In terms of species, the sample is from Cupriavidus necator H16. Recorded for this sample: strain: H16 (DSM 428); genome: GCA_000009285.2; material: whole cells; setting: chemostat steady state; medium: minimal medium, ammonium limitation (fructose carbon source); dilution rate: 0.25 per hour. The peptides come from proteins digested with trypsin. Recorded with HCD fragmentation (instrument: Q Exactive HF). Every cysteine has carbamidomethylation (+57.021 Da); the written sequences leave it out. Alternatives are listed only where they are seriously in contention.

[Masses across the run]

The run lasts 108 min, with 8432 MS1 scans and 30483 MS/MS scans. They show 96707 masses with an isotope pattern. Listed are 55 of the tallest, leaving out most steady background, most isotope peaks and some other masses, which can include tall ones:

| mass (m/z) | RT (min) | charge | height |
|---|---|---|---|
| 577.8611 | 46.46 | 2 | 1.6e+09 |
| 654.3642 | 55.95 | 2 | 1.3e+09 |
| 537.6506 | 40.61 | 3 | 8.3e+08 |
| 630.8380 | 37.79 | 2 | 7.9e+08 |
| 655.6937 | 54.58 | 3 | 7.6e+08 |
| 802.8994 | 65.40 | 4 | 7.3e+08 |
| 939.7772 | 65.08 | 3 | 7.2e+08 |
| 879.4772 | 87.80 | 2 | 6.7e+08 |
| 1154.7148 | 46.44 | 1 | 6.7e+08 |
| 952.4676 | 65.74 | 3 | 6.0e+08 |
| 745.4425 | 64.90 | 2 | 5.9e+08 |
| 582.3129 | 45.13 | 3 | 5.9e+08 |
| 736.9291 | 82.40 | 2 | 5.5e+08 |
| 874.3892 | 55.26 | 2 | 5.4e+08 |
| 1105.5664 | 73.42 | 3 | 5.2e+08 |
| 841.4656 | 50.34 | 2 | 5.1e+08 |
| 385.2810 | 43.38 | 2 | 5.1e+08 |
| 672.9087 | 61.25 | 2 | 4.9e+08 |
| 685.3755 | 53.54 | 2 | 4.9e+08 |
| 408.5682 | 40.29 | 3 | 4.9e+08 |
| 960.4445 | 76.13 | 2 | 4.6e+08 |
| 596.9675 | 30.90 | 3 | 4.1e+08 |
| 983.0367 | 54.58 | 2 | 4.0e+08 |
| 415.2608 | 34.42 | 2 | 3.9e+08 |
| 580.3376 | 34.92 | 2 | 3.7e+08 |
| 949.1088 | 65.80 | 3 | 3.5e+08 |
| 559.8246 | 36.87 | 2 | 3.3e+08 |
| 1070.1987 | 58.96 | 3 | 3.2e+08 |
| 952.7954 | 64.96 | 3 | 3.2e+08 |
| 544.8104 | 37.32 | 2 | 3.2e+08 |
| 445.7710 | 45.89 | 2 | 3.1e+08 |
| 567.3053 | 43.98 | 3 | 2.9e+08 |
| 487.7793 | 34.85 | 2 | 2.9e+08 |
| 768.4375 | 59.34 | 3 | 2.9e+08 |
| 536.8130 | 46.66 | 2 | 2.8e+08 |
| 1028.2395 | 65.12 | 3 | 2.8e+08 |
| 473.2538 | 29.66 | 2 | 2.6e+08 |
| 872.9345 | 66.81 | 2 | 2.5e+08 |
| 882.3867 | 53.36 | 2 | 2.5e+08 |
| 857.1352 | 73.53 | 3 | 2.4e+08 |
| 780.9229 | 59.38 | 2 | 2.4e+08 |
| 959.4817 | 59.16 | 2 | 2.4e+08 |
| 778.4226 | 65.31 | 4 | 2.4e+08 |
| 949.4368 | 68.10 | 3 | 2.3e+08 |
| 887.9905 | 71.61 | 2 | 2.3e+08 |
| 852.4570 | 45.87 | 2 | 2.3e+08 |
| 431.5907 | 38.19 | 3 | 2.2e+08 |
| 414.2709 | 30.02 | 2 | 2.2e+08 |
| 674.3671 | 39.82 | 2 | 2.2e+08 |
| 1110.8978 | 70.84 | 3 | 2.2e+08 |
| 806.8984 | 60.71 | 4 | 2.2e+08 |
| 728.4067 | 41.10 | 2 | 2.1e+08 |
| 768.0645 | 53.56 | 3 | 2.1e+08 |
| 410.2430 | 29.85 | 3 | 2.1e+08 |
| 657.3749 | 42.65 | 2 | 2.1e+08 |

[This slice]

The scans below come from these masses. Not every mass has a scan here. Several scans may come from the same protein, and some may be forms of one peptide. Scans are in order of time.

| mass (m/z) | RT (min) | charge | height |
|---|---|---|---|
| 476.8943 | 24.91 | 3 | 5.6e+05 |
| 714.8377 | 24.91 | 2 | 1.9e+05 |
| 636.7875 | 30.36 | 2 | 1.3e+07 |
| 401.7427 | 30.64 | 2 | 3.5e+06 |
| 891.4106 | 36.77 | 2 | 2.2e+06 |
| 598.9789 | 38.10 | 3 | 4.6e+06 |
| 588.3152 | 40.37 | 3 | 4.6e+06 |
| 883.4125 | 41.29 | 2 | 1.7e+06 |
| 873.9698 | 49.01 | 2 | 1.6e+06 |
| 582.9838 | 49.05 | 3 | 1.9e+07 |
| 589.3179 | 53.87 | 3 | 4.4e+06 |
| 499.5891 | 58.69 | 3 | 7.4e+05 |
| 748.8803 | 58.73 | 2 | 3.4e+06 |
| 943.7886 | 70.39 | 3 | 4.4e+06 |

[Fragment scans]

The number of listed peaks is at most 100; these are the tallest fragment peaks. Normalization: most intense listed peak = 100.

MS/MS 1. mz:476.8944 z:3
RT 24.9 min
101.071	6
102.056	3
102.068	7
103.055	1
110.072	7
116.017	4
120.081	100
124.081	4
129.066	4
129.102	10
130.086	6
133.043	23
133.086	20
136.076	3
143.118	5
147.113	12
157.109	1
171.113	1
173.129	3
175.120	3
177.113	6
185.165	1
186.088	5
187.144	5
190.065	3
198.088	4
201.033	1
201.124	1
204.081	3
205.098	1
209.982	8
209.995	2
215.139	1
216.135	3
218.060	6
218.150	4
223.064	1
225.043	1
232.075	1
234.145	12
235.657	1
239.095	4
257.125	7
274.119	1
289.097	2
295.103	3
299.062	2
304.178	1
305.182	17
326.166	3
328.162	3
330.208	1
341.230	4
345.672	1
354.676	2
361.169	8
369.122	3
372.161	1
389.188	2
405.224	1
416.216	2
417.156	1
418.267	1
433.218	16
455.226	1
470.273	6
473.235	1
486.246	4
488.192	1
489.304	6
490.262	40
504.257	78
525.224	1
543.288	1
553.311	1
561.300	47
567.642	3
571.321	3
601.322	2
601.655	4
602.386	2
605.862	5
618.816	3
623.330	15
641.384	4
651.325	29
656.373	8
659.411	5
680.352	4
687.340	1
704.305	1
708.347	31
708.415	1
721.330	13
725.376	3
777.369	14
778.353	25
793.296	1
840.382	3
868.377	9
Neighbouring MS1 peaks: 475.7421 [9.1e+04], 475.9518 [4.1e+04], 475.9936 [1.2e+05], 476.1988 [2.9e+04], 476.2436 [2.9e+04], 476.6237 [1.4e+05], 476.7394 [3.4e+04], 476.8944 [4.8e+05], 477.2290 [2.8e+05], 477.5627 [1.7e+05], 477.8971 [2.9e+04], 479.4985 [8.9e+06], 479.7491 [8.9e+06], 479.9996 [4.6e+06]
Leading candidate: RFEAFGCAGQASK (prob. 99%)
Fragment assignments: 147.113 y1; 234.145 y2; 305.182 y3; 490.262 y5; 561.300 y6; 721.330 y7; 361.169 y7^2; 778.353 y8; 304.178 b2; 433.218 b3; 504.257 b4; 651.325 b5; 326.166 b5^2; 708.347 b6; 354.676 b6^2; 868.377 b7; 129.102 y1-18; 130.086 y1-17; 216.135 y2-18; 416.216 y4-17; 473.235 y5-17; 543.288 y6-18; 704.305 y7-17; 486.246 b4-18; 345.672 b6-18^2; 405.224 a3; 623.330 a5; 680.352 a6; 840.382 a7; 129.066 internal AG; 186.088 internal GQ; 190.065 internal GC-28; 204.081 internal CA-28; 205.098 internal FG; 218.060 internal GC; 232.075 internal CA; 257.125 internal AGQ; 289.097 internal GCA; 328.162 internal AGQA; 417.156 internal CAGQ; 101.071 imm. Q; 102.056 imm. E; 120.081 imm. F; 133.043 imm. C(cam)

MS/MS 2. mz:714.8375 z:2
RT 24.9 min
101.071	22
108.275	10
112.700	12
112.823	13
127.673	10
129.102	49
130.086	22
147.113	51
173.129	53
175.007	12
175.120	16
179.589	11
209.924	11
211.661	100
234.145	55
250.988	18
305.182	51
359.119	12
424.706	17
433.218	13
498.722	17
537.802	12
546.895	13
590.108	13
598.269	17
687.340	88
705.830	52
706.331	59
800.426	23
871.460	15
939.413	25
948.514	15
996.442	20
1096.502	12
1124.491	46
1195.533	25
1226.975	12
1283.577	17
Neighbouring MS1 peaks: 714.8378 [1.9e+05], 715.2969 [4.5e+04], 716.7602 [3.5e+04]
The same neutral mass as scan 1, at another charge and at about the same time. The peaks in common include scan 1's b3, y1, y2 and y3.
Leading candidate: RFEAFGCAGQASK (prob. 99%)
Fragment assignments: 147.113 y1; 234.145 y2; 305.182 y3; 433.218 b3; 939.413 b8; 996.442 b9; 498.722 b9^2; 1124.491 b10; 1195.533 b11; 598.269 b11^2; 129.102 y1-18; 130.086 y1-17; 1096.502 a10; 705.830 precursor-18^2; 706.331 precursor-17^2; 101.071 imm. Q

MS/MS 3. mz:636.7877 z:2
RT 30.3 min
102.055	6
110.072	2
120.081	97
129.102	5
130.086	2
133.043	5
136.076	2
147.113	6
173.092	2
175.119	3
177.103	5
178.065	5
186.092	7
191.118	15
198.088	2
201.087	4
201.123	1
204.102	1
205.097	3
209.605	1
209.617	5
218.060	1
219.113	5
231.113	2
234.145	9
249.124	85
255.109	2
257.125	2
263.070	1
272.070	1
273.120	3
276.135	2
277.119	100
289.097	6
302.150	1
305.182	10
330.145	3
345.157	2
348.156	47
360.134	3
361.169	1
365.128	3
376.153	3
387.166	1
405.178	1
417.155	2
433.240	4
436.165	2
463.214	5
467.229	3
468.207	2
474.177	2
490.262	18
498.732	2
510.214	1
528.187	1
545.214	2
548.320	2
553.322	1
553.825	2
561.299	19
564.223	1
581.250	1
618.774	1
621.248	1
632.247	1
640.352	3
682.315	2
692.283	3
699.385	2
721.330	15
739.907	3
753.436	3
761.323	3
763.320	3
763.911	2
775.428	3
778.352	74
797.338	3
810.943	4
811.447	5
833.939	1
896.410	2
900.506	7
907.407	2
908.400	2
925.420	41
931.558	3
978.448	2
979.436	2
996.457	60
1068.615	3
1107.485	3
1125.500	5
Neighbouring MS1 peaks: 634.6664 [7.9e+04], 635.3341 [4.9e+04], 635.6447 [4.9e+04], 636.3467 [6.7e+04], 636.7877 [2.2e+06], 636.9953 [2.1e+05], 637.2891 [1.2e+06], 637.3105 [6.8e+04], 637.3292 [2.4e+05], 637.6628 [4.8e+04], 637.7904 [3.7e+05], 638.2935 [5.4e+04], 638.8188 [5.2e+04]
Against scan 2, this peptide measures about 156.10 Da lighter. Shared peaks include scan 2's y1, y2 and y3. Moved by the same mass: scan 2's b3 to 277.119 (b2 here).
Leading candidate: FEAFGCAGQASK (prob. 99%)
Fragment assignments: 147.113 y1; 234.145 y2; 305.182 y3; 433.240 y4; 490.262 y5; 561.299 y6; 721.330 y7; 361.169 y7^2; 778.352 y8; 925.420 y9; 463.214 y9^2; 996.457 y10; 498.732 y10^2; 1125.500 y11; 277.119 b2; 348.156 b3; 129.102 y1-18; 130.086 y1-17; 761.323 y8-17; 907.407 y9-18; 908.400 y9-17; 978.448 y10-18; 979.436 y10-17; 1107.485 y11-18; 330.145 b3-18; 249.124 a2; 173.092 internal EA-28; 177.103 internal FG-28; 191.118 internal AF-28; 201.087 internal EA; 205.097 internal FG; 218.060 internal GC; 219.113 internal AF; 257.125 internal AGQ; 276.135 internal AFG; 289.097 internal GCA; 365.128 internal FGC; 405.178 internal EAFG; 417.155 internal CAGQ; 436.165 internal AFGC; 102.055 imm. E; 120.081 imm. F; 133.043 imm. C(cam)

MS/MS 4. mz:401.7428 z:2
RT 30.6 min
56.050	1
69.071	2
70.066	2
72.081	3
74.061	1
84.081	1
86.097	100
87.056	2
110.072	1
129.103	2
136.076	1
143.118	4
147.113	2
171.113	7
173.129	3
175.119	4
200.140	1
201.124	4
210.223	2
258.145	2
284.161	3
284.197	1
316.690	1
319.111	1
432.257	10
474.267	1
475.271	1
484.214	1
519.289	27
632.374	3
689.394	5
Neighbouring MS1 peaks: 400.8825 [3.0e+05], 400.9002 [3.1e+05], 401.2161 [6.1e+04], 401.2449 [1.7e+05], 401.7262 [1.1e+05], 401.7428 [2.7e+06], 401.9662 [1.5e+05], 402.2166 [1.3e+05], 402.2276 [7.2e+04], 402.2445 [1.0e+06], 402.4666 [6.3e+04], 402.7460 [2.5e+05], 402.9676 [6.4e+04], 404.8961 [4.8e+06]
Leading candidate: LGISGSLR (prob. 99%)
Fragment assignments: 175.119 y1; 432.257 y4; 519.289 y5; 632.374 y6; 316.690 y6^2; 689.394 y7; 171.113 b2; 284.197 b3; 143.118 a2; 173.129 internal IS-28; 201.124 internal IS; 258.145 internal GIS; 86.097 imm. L/I

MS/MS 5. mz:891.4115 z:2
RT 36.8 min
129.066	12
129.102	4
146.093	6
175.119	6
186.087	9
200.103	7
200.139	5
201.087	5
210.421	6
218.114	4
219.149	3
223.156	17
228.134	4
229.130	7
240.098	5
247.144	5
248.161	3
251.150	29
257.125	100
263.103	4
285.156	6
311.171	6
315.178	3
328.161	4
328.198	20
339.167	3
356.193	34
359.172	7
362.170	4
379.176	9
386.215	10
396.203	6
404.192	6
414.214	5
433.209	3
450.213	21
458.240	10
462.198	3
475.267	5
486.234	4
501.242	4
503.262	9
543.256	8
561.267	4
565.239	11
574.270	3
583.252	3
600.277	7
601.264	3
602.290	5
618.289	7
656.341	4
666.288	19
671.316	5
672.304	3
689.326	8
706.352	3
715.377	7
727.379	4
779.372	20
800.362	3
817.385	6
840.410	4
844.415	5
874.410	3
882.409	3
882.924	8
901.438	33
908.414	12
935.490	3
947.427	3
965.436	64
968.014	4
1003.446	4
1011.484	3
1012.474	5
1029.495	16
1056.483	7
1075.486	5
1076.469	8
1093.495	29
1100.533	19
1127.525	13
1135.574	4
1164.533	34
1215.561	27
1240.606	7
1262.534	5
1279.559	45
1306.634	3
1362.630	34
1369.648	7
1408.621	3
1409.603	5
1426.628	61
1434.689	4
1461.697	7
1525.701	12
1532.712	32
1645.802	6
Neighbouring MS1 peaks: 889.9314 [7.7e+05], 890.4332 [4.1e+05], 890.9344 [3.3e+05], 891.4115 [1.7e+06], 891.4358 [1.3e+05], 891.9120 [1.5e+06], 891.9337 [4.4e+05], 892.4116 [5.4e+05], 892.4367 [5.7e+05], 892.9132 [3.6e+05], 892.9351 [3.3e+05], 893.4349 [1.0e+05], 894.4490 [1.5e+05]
Leading candidate: AGQVFDAQGELTDAGM(ox)R (prob. 99%)
Fragment assignments: 175.119 y1; 379.176 y3; 450.213 y4; 565.239 y5; 666.288 y6; 779.372 y7; 908.414 y8; 965.436 y9; 1093.495 y10; 1164.533 y11; 1279.559 y12; 1426.628 y13; 1525.701 y14; 129.066 b2; 257.125 b3; 356.193 b4; 503.262 b5; 618.289 b6; 689.326 b7; 817.385 b8; 874.410 b9; 1003.446 b10; 315.178 y3-64; 386.215 y4-64; 501.242 y5-64; 602.290 y6-64; 715.377 y7-64; 844.415 y8-64; 901.438 y9-64; 947.427 y9-18; 1029.495 y10-64; 1075.486 y10-18; 1076.469 y10-17; 1100.533 y11-64; 1215.561 y12-64; 1262.534 y12-17; 1362.630 y13-64; 1408.621 y13-18; 1409.603 y13-17; 1461.697 y14-64; 240.098 b3-17; 339.167 b4-17; 486.234 b5-17; 600.277 b6-18; 601.264 b6-17; 671.316 b7-18; 672.304 b7-17; 800.362 b8-17; 229.130 a3; 328.198 a4; 475.267 a5; 882.409 precursor-18^2; 186.087 internal GQ; 200.103 internal AQ; 200.139 internal QV-28; 219.149 internal VF-28; 228.134 internal QV; 247.144 internal VF; 263.103 internal FD; 285.156 internal GQV; 362.170 internal VFD; 433.209 internal VFDA; 462.198 internal FDAQ
Further peaks fit a co-eluting peptide: HLYEIASETQSEFTK [z=2] - 248.161 y2; 251.150 b2; 414.214 b3; 543.256 b4; 656.341 b5; 727.379 b6; 840.410 y7; 1056.483 y9; 1127.525 y10; 1240.606 y11; 1369.648 y12; 1532.712 y13; 1645.802 y14

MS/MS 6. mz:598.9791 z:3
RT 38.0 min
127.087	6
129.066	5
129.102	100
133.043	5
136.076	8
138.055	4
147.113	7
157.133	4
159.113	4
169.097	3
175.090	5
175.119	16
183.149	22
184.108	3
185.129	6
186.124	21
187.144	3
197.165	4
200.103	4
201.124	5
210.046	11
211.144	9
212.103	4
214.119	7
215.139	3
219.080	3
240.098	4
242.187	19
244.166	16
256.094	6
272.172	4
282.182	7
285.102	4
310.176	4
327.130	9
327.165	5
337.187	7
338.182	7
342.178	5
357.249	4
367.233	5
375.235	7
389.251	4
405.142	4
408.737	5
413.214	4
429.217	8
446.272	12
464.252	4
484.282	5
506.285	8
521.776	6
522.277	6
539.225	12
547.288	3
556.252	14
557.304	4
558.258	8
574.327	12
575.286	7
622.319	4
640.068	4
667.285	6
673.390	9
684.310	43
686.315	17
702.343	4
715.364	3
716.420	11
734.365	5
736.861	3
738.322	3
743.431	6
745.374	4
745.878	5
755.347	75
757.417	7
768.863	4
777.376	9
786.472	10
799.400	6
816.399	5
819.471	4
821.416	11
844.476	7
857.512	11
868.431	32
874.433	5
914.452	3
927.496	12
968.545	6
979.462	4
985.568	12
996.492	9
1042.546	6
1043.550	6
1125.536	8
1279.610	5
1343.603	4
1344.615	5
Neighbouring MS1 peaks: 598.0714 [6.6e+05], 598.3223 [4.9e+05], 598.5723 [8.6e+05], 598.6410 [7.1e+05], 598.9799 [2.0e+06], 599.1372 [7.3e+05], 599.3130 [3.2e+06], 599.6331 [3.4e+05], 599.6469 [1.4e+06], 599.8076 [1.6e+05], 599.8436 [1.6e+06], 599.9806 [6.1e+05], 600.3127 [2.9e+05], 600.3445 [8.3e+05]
Leading candidate: IKPIAM(ox)EQLAQW(diox)YR (prob. 90%)
Fragment assignments: 175.119 y1; 338.182 y2; 556.252 y3; 684.310 y4; 755.347 y5; 868.431 y6; 996.492 y7; 1125.536 y8; 1343.603 y10; 777.376 y12^2; 242.187 b2; 927.496 b8; 464.252 b8^2; 539.225 y3-17; 667.285 y4-17; 738.322 y5-17; 979.462 y7-17; 1279.610 y10-64; 745.374 y12-64^2; 768.863 y12-17^2; 282.182 internal PIA; 405.142 internal M(ox)EQ; 429.217 internal PIAM(ox); 558.258 internal PIAM(ox)E; 686.315 internal PIAM(ox)EQ; 136.076 imm. Y; 745.878 y12-64^2 M+1; 1344.615 y10 M+1

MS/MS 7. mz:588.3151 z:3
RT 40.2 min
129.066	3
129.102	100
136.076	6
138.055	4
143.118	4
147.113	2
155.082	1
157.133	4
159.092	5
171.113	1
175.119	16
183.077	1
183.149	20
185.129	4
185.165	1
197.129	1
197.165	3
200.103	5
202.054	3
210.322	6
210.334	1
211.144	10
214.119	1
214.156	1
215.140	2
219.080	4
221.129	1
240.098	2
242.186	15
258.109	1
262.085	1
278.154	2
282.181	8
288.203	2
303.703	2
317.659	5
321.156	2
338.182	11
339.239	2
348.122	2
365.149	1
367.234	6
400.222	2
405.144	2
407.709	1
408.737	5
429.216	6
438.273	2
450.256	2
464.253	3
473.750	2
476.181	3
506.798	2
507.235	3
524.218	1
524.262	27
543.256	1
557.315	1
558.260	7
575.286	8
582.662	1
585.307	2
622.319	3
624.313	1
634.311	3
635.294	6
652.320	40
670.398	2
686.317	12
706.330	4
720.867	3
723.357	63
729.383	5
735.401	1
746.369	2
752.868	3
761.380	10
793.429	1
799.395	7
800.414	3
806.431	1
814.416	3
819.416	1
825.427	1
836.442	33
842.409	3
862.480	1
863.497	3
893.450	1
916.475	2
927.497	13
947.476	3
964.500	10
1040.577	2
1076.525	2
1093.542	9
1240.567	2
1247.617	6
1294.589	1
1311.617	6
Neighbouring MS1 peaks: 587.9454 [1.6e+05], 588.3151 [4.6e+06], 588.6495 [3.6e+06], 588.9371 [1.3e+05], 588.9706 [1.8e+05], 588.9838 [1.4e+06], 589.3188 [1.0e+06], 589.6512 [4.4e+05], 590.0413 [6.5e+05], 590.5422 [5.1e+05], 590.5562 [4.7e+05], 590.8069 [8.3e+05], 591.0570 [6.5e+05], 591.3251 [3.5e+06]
Compared with scan 6, the neutral mass is about 31.99 Da lighter. The peaks in common include that scan's b2, b8, b8^2, y1 and y2. Shifted by that mass: scan 6's y3 to 524.262, y4 to 652.320, y5 to 723.357, y6 to 836.442, y7 to 964.500.
Leading candidate: IKPIAM(ox)EQLAQWYR (prob. 99%)
Fragment assignments: 175.119 y1; 338.182 y2; 524.262 y3; 652.320 y4; 723.357 y5; 836.442 y6; 964.500 y7; 1093.542 y8; 1240.567 y9; 1311.617 y10; 761.380 y12^2; 825.427 y13^2; 242.186 b2; 339.239 b3; 670.398 b6; 400.222 b7^2; 927.497 b8; 464.253 b8^2; 1040.577 b9; 321.156 y2-17; 507.235 y3-17; 634.311 y4-18; 635.294 y4-17; 706.330 y5-17; 819.416 y6-17; 947.476 y7-17; 1076.525 y8-17; 1247.617 y10-64; 1294.589 y10-17; 729.383 y12-64^2; 752.868 y12-17^2; 793.429 y13-64^2; 863.497 b8-64; 157.133 internal IA-28; 183.149 internal PI-28; 185.129 internal IA; 200.103 internal AQ; 211.144 internal PI; 219.080 internal AM(ox); 240.098 internal EQ-18; 258.109 internal EQ; 282.181 internal PIA; 348.122 internal AM(ox)E; 405.144 internal M(ox)EQ; 429.216 internal PIAM(ox); 476.181 internal AM(ox)EQ; 558.260 internal PIAM(ox)E; 686.317 internal PIAM(ox)EQ; 136.076 imm. Y; 159.092 imm. W

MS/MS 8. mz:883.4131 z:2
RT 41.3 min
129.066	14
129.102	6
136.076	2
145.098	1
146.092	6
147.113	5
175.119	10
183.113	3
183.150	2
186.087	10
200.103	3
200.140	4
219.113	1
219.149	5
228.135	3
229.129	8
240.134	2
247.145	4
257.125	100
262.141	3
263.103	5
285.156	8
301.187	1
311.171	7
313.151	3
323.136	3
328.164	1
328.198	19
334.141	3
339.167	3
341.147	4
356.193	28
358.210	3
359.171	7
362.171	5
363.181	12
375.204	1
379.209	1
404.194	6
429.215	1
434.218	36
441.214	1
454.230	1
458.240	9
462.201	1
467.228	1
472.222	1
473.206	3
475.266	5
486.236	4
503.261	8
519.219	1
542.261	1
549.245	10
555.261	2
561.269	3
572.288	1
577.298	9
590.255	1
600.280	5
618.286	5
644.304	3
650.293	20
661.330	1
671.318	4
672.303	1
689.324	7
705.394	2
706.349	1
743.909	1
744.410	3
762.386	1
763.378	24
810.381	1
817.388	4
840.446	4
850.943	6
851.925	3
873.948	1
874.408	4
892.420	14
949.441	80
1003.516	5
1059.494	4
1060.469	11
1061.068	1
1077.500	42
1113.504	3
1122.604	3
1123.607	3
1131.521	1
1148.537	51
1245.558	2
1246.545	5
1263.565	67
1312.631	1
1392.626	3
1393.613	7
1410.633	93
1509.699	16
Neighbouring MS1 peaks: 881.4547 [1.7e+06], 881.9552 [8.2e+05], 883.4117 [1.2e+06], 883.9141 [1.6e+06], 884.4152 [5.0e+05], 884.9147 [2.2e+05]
Relative to scan 5, this peptide measures about 16.00 Da lighter. Shared peaks include that scan's b3, b4, b5, b6, b7, b8, b9 and y1. Shifted by that mass: that scan's y3 to 363.181, y4 to 434.218, y5 to 549.245, y6 to 650.293, y7 to 763.378.
Leading candidate: AGQVFDAQGELTDAGMR (prob. 99%)
Fragment assignments: 175.119 y1; 363.181 y3; 434.218 y4; 549.245 y5; 650.293 y6; 763.378 y7; 892.420 y8; 949.441 y9; 1077.500 y10; 1148.537 y11; 1263.565 y12; 1410.633 y13; 1509.699 y14; 129.066 b2; 257.125 b3; 356.193 b4; 503.261 b5; 618.286 b6; 689.324 b7; 817.388 b8; 874.408 b9; 1059.494 y10-18; 1060.469 y10-17; 1131.521 y11-17; 1245.558 y12-18; 1246.545 y12-17; 1392.626 y13-18; 1393.613 y13-17; 810.381 y15-18^2; 339.167 b4-17; 486.236 b5-17; 600.280 b6-18; 671.318 b7-18; 672.303 b7-17; 229.129 a3; 328.198 a4; 475.266 a5; 661.330 a7; 186.087 internal GQ; 200.103 internal AQ; 200.140 internal QV-28; 219.149 internal VF-28; 228.135 internal QV; 247.145 internal VF; 263.103 internal FD; 285.156 internal GQV; 334.141 internal FDA; 362.171 internal VFD; 375.204 internal QVF; 462.201 internal FDAQ

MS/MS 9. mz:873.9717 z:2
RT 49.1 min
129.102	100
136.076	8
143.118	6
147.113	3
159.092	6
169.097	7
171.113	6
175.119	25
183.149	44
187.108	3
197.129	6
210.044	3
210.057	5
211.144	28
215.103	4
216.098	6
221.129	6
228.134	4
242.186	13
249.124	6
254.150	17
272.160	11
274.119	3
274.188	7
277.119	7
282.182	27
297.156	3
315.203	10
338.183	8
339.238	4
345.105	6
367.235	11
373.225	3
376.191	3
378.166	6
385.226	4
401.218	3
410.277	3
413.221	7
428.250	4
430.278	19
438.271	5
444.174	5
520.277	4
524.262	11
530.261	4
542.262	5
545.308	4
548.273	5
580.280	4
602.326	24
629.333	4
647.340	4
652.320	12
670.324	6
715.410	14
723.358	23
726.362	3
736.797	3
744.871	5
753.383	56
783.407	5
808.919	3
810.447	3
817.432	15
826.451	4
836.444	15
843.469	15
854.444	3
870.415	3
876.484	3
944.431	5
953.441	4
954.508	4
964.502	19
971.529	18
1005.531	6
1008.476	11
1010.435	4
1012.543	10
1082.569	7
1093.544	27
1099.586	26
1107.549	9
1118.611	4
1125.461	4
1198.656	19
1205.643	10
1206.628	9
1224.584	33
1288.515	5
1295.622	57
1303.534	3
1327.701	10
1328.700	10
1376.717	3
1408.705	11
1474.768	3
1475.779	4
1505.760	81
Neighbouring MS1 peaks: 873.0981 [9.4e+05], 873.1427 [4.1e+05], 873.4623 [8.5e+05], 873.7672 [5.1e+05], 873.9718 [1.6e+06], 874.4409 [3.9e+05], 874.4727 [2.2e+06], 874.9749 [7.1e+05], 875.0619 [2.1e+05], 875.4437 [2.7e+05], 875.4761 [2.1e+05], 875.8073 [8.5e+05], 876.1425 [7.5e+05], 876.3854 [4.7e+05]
Compared with scan 7, this peptide measures about 15.99 Da lighter. The peaks in common include scan 7's y1, y2, y3, y4, y5, y6, y7 and y8. Shifted by that mass, divided by the ion's charge: scan 7's y9 to 1224.584, y10 to 1295.622, y12^2 to 753.383, y13^2 to 817.432.
Leading candidate: IKPIAMEQLAQWYR (prob. 99%)
Fragment assignments: 175.119 y1; 338.183 y2; 524.262 y3; 652.320 y4; 723.358 y5; 836.444 y6; 964.502 y7; 1093.544 y8; 1224.584 y9; 1295.622 y10; 1408.705 y11; 1505.760 y12; 753.383 y12^2; 817.432 y13^2; 242.186 b2; 339.238 b3; 744.871 y12-17^2; 808.919 y13-17^2; 282.182 internal PIA; 410.277 internal KPIA; 413.221 internal PIAM; 542.262 internal PIAME; 670.324 internal PIAMEQ; 136.076 imm. Y; 159.092 imm. W
Further peaks fit a co-eluting peptide: GLTFEVQQQLGDGVVR [z=2] - 171.113 b2; 272.160 b3; 274.188 y2; 430.278 y4; 545.308 y5; 548.273 b5; 602.326 y6; 647.340 b6; 715.410 y7; 843.469 y8; 971.529 y9; 1099.586 y10; 1198.656 y11; 1327.701 y12; 1474.768 y13

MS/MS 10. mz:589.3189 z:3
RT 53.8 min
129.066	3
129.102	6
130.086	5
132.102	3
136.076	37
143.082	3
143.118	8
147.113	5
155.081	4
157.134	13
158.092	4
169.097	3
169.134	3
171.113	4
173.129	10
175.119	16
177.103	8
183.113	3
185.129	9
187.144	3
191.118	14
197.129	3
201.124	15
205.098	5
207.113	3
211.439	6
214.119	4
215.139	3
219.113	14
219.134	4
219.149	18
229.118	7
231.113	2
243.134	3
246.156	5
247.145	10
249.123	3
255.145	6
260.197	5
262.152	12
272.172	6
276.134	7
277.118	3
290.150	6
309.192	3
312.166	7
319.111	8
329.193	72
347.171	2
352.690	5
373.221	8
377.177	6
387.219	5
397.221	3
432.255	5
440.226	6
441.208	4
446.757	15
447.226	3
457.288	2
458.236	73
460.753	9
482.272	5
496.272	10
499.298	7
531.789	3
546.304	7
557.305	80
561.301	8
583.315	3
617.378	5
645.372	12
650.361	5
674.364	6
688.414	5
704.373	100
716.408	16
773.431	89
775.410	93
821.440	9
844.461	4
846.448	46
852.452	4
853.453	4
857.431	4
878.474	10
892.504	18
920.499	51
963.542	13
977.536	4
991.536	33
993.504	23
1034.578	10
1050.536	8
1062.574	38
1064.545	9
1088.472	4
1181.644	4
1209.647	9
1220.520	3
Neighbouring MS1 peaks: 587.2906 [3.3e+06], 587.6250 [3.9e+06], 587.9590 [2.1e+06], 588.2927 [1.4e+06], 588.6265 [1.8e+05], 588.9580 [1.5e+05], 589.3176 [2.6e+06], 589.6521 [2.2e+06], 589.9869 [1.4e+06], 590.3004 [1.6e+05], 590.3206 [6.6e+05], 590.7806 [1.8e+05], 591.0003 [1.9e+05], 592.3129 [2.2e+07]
Leading candidate: LREFVAGFAAFVEGPR (prob. 99%)
Fragment assignments: 175.119 y1; 272.172 y2; 329.193 y3; 458.236 y4; 557.305 y5; 704.373 y6; 352.690 y6^2; 775.410 y7; 846.448 y8; 1050.536 y10; 546.304 b4; 645.372 b5; 716.408 b6; 773.431 b7; 387.219 b7^2; 920.499 b8; 460.753 b8^2; 991.536 b9; 496.272 b9^2; 1062.574 b10; 531.789 b10^2; 1209.647 b11; 158.092 y1-17; 255.145 y2-17; 312.166 y3-17; 440.226 y4-18; 441.208 y4-17; 191.118 b3-18^2; 617.378 a5; 688.414 a6; 892.504 a8; 963.542 a9; 1034.578 a10; 1181.644 a11; 583.315 precursor-18^3; 129.066 internal AG; 143.082 internal AA; 143.118 internal VA-28; 155.081 internal GP; 171.113 internal VA; 177.103 internal GF-28; 201.124 internal VE-28; 205.098 internal GF; 219.113 internal FA; 219.149 internal FV-28; 229.118 internal VE; 247.145 internal FV; 249.123 internal EF-28; 276.134 internal AGF; 277.118 internal EF; 290.150 internal FAA; 347.171 internal AGFA; 447.226 internal EFVA

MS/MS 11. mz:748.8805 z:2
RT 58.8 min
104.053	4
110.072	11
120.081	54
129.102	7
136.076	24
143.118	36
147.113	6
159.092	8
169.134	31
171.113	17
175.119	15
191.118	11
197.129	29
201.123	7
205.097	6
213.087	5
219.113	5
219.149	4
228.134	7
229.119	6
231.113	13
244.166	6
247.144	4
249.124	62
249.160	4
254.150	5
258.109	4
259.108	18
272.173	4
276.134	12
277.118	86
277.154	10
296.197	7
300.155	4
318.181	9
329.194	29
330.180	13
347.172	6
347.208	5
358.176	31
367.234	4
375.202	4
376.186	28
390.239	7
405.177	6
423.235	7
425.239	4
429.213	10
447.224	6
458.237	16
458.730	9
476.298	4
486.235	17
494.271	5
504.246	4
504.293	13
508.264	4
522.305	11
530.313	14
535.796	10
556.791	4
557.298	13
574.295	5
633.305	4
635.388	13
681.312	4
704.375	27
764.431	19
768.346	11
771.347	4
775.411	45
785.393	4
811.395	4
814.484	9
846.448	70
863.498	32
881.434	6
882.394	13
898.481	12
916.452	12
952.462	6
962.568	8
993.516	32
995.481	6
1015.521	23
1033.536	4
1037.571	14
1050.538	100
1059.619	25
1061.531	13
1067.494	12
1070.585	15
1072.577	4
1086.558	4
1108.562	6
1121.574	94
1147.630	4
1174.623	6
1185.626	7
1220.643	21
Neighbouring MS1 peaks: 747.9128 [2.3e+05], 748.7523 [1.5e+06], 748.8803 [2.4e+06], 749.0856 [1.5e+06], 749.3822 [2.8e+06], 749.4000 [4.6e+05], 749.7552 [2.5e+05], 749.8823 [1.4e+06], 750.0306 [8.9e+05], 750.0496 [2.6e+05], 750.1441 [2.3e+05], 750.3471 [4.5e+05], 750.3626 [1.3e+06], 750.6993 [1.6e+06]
Relative to scan 10, the neutral mass is about 269.19 Da lighter. Shared peaks include scan 10's y1, y2, y3, y4, y6, y7, y8 and y10. Shifted by that mass: that scan's b4 to 277.118 (b2 here), b5 to 376.186 (b3 here), b6 to 447.224 (b4 here), b7 to 504.246 (b5 here).
Leading candidate: EFVAGFAAFVEGPR (prob. 99%)
Fragment assignments: 175.119 y1; 272.173 y2; 329.194 y3; 458.237 y4; 704.375 y6; 775.411 y7; 846.448 y8; 993.516 y9; 1050.538 y10; 1121.574 y11; 1220.643 y12; 277.118 b2; 376.186 b3; 447.224 b4; 504.246 b5; 259.108 b2-18; 358.176 b3-18; 429.213 b4-18; 486.235 b5-18; 633.305 b6-18; 249.124 a2; 191.118 internal FA-28; 201.123 internal VE-28; 205.097 internal GF; 219.113 internal FA; 219.149 internal FV-28; 228.134 internal VAG; 229.119 internal VE; 247.144 internal FV; 276.134 internal AGF; 318.181 internal FVA; 347.172 internal AGFA; 375.202 internal FVAG; 120.081 imm. F
Further peaks fit a co-eluting peptide: GIPVGIHPEEGVPVVEIVFTR [z=3] - 171.113 b2; 367.234 b4; 423.235 y3; 522.305 y4; 635.388 y5; 764.431 y6; 863.498 y7; 962.568 y8; 1059.619 y9; 1086.558 b11; 1185.626 b12

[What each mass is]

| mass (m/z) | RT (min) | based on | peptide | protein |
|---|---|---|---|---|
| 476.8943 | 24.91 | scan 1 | RFEAFGCAGQASK | cbbAP |
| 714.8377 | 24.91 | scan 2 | RFEAFGCAGQASK | cbbAP |
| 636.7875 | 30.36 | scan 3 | FEAFGCAGQASK | cbbAP |
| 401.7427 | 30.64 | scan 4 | LGISGSLR | NAD(P)H-dependent oxidoreductase (Q0KB16) |
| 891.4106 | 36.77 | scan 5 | AGQVFDAQGELTDAGM(ox)R | NAD(P)H-dependent oxidoreductase (Q0KB16) |
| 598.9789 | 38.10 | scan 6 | IKPIAM(ox)EQLAQW(diox)YR | cbbAP |
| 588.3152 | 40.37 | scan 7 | IKPIAM(ox)EQLAQWYR | cbbAP |
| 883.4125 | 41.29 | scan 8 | AGQVFDAQGELTDAGMR | NAD(P)H-dependent oxidoreductase (Q0KB16) |
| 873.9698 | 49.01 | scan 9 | IKPIAMEQLAQWYR | cbbAP |
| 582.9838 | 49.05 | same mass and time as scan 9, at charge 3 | IKPIAMEQLAQWYR | cbbAP |
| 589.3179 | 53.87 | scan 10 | LREFVAGFAAFVEGPR | NAD(P)H-dependent oxidoreductase (Q0KB16) |
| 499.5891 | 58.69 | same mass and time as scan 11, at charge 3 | EFVAGFAAFVEGPR | NAD(P)H-dependent oxidoreductase (Q0KB16) |
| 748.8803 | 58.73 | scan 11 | EFVAGFAAFVEGPR | NAD(P)H-dependent oxidoreductase (Q0KB16) |
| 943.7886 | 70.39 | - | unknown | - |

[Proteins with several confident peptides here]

- Scans 1, 2, 3, 6, 7 and 9: 3 peptides of Fructose-bisphosphate aldolase, plasmid (cbbAP, Q59101). These scans cover residues 319-345 of its 345 residues.
- Scans 4, 5, 8, 10 and 11: 4 peptides of NAD(P)H-dependent oxidoreductase (H16_A1676, Q0KB16). These scans cover residues 5-12, 151-167 and 170-185 of its 187 residues.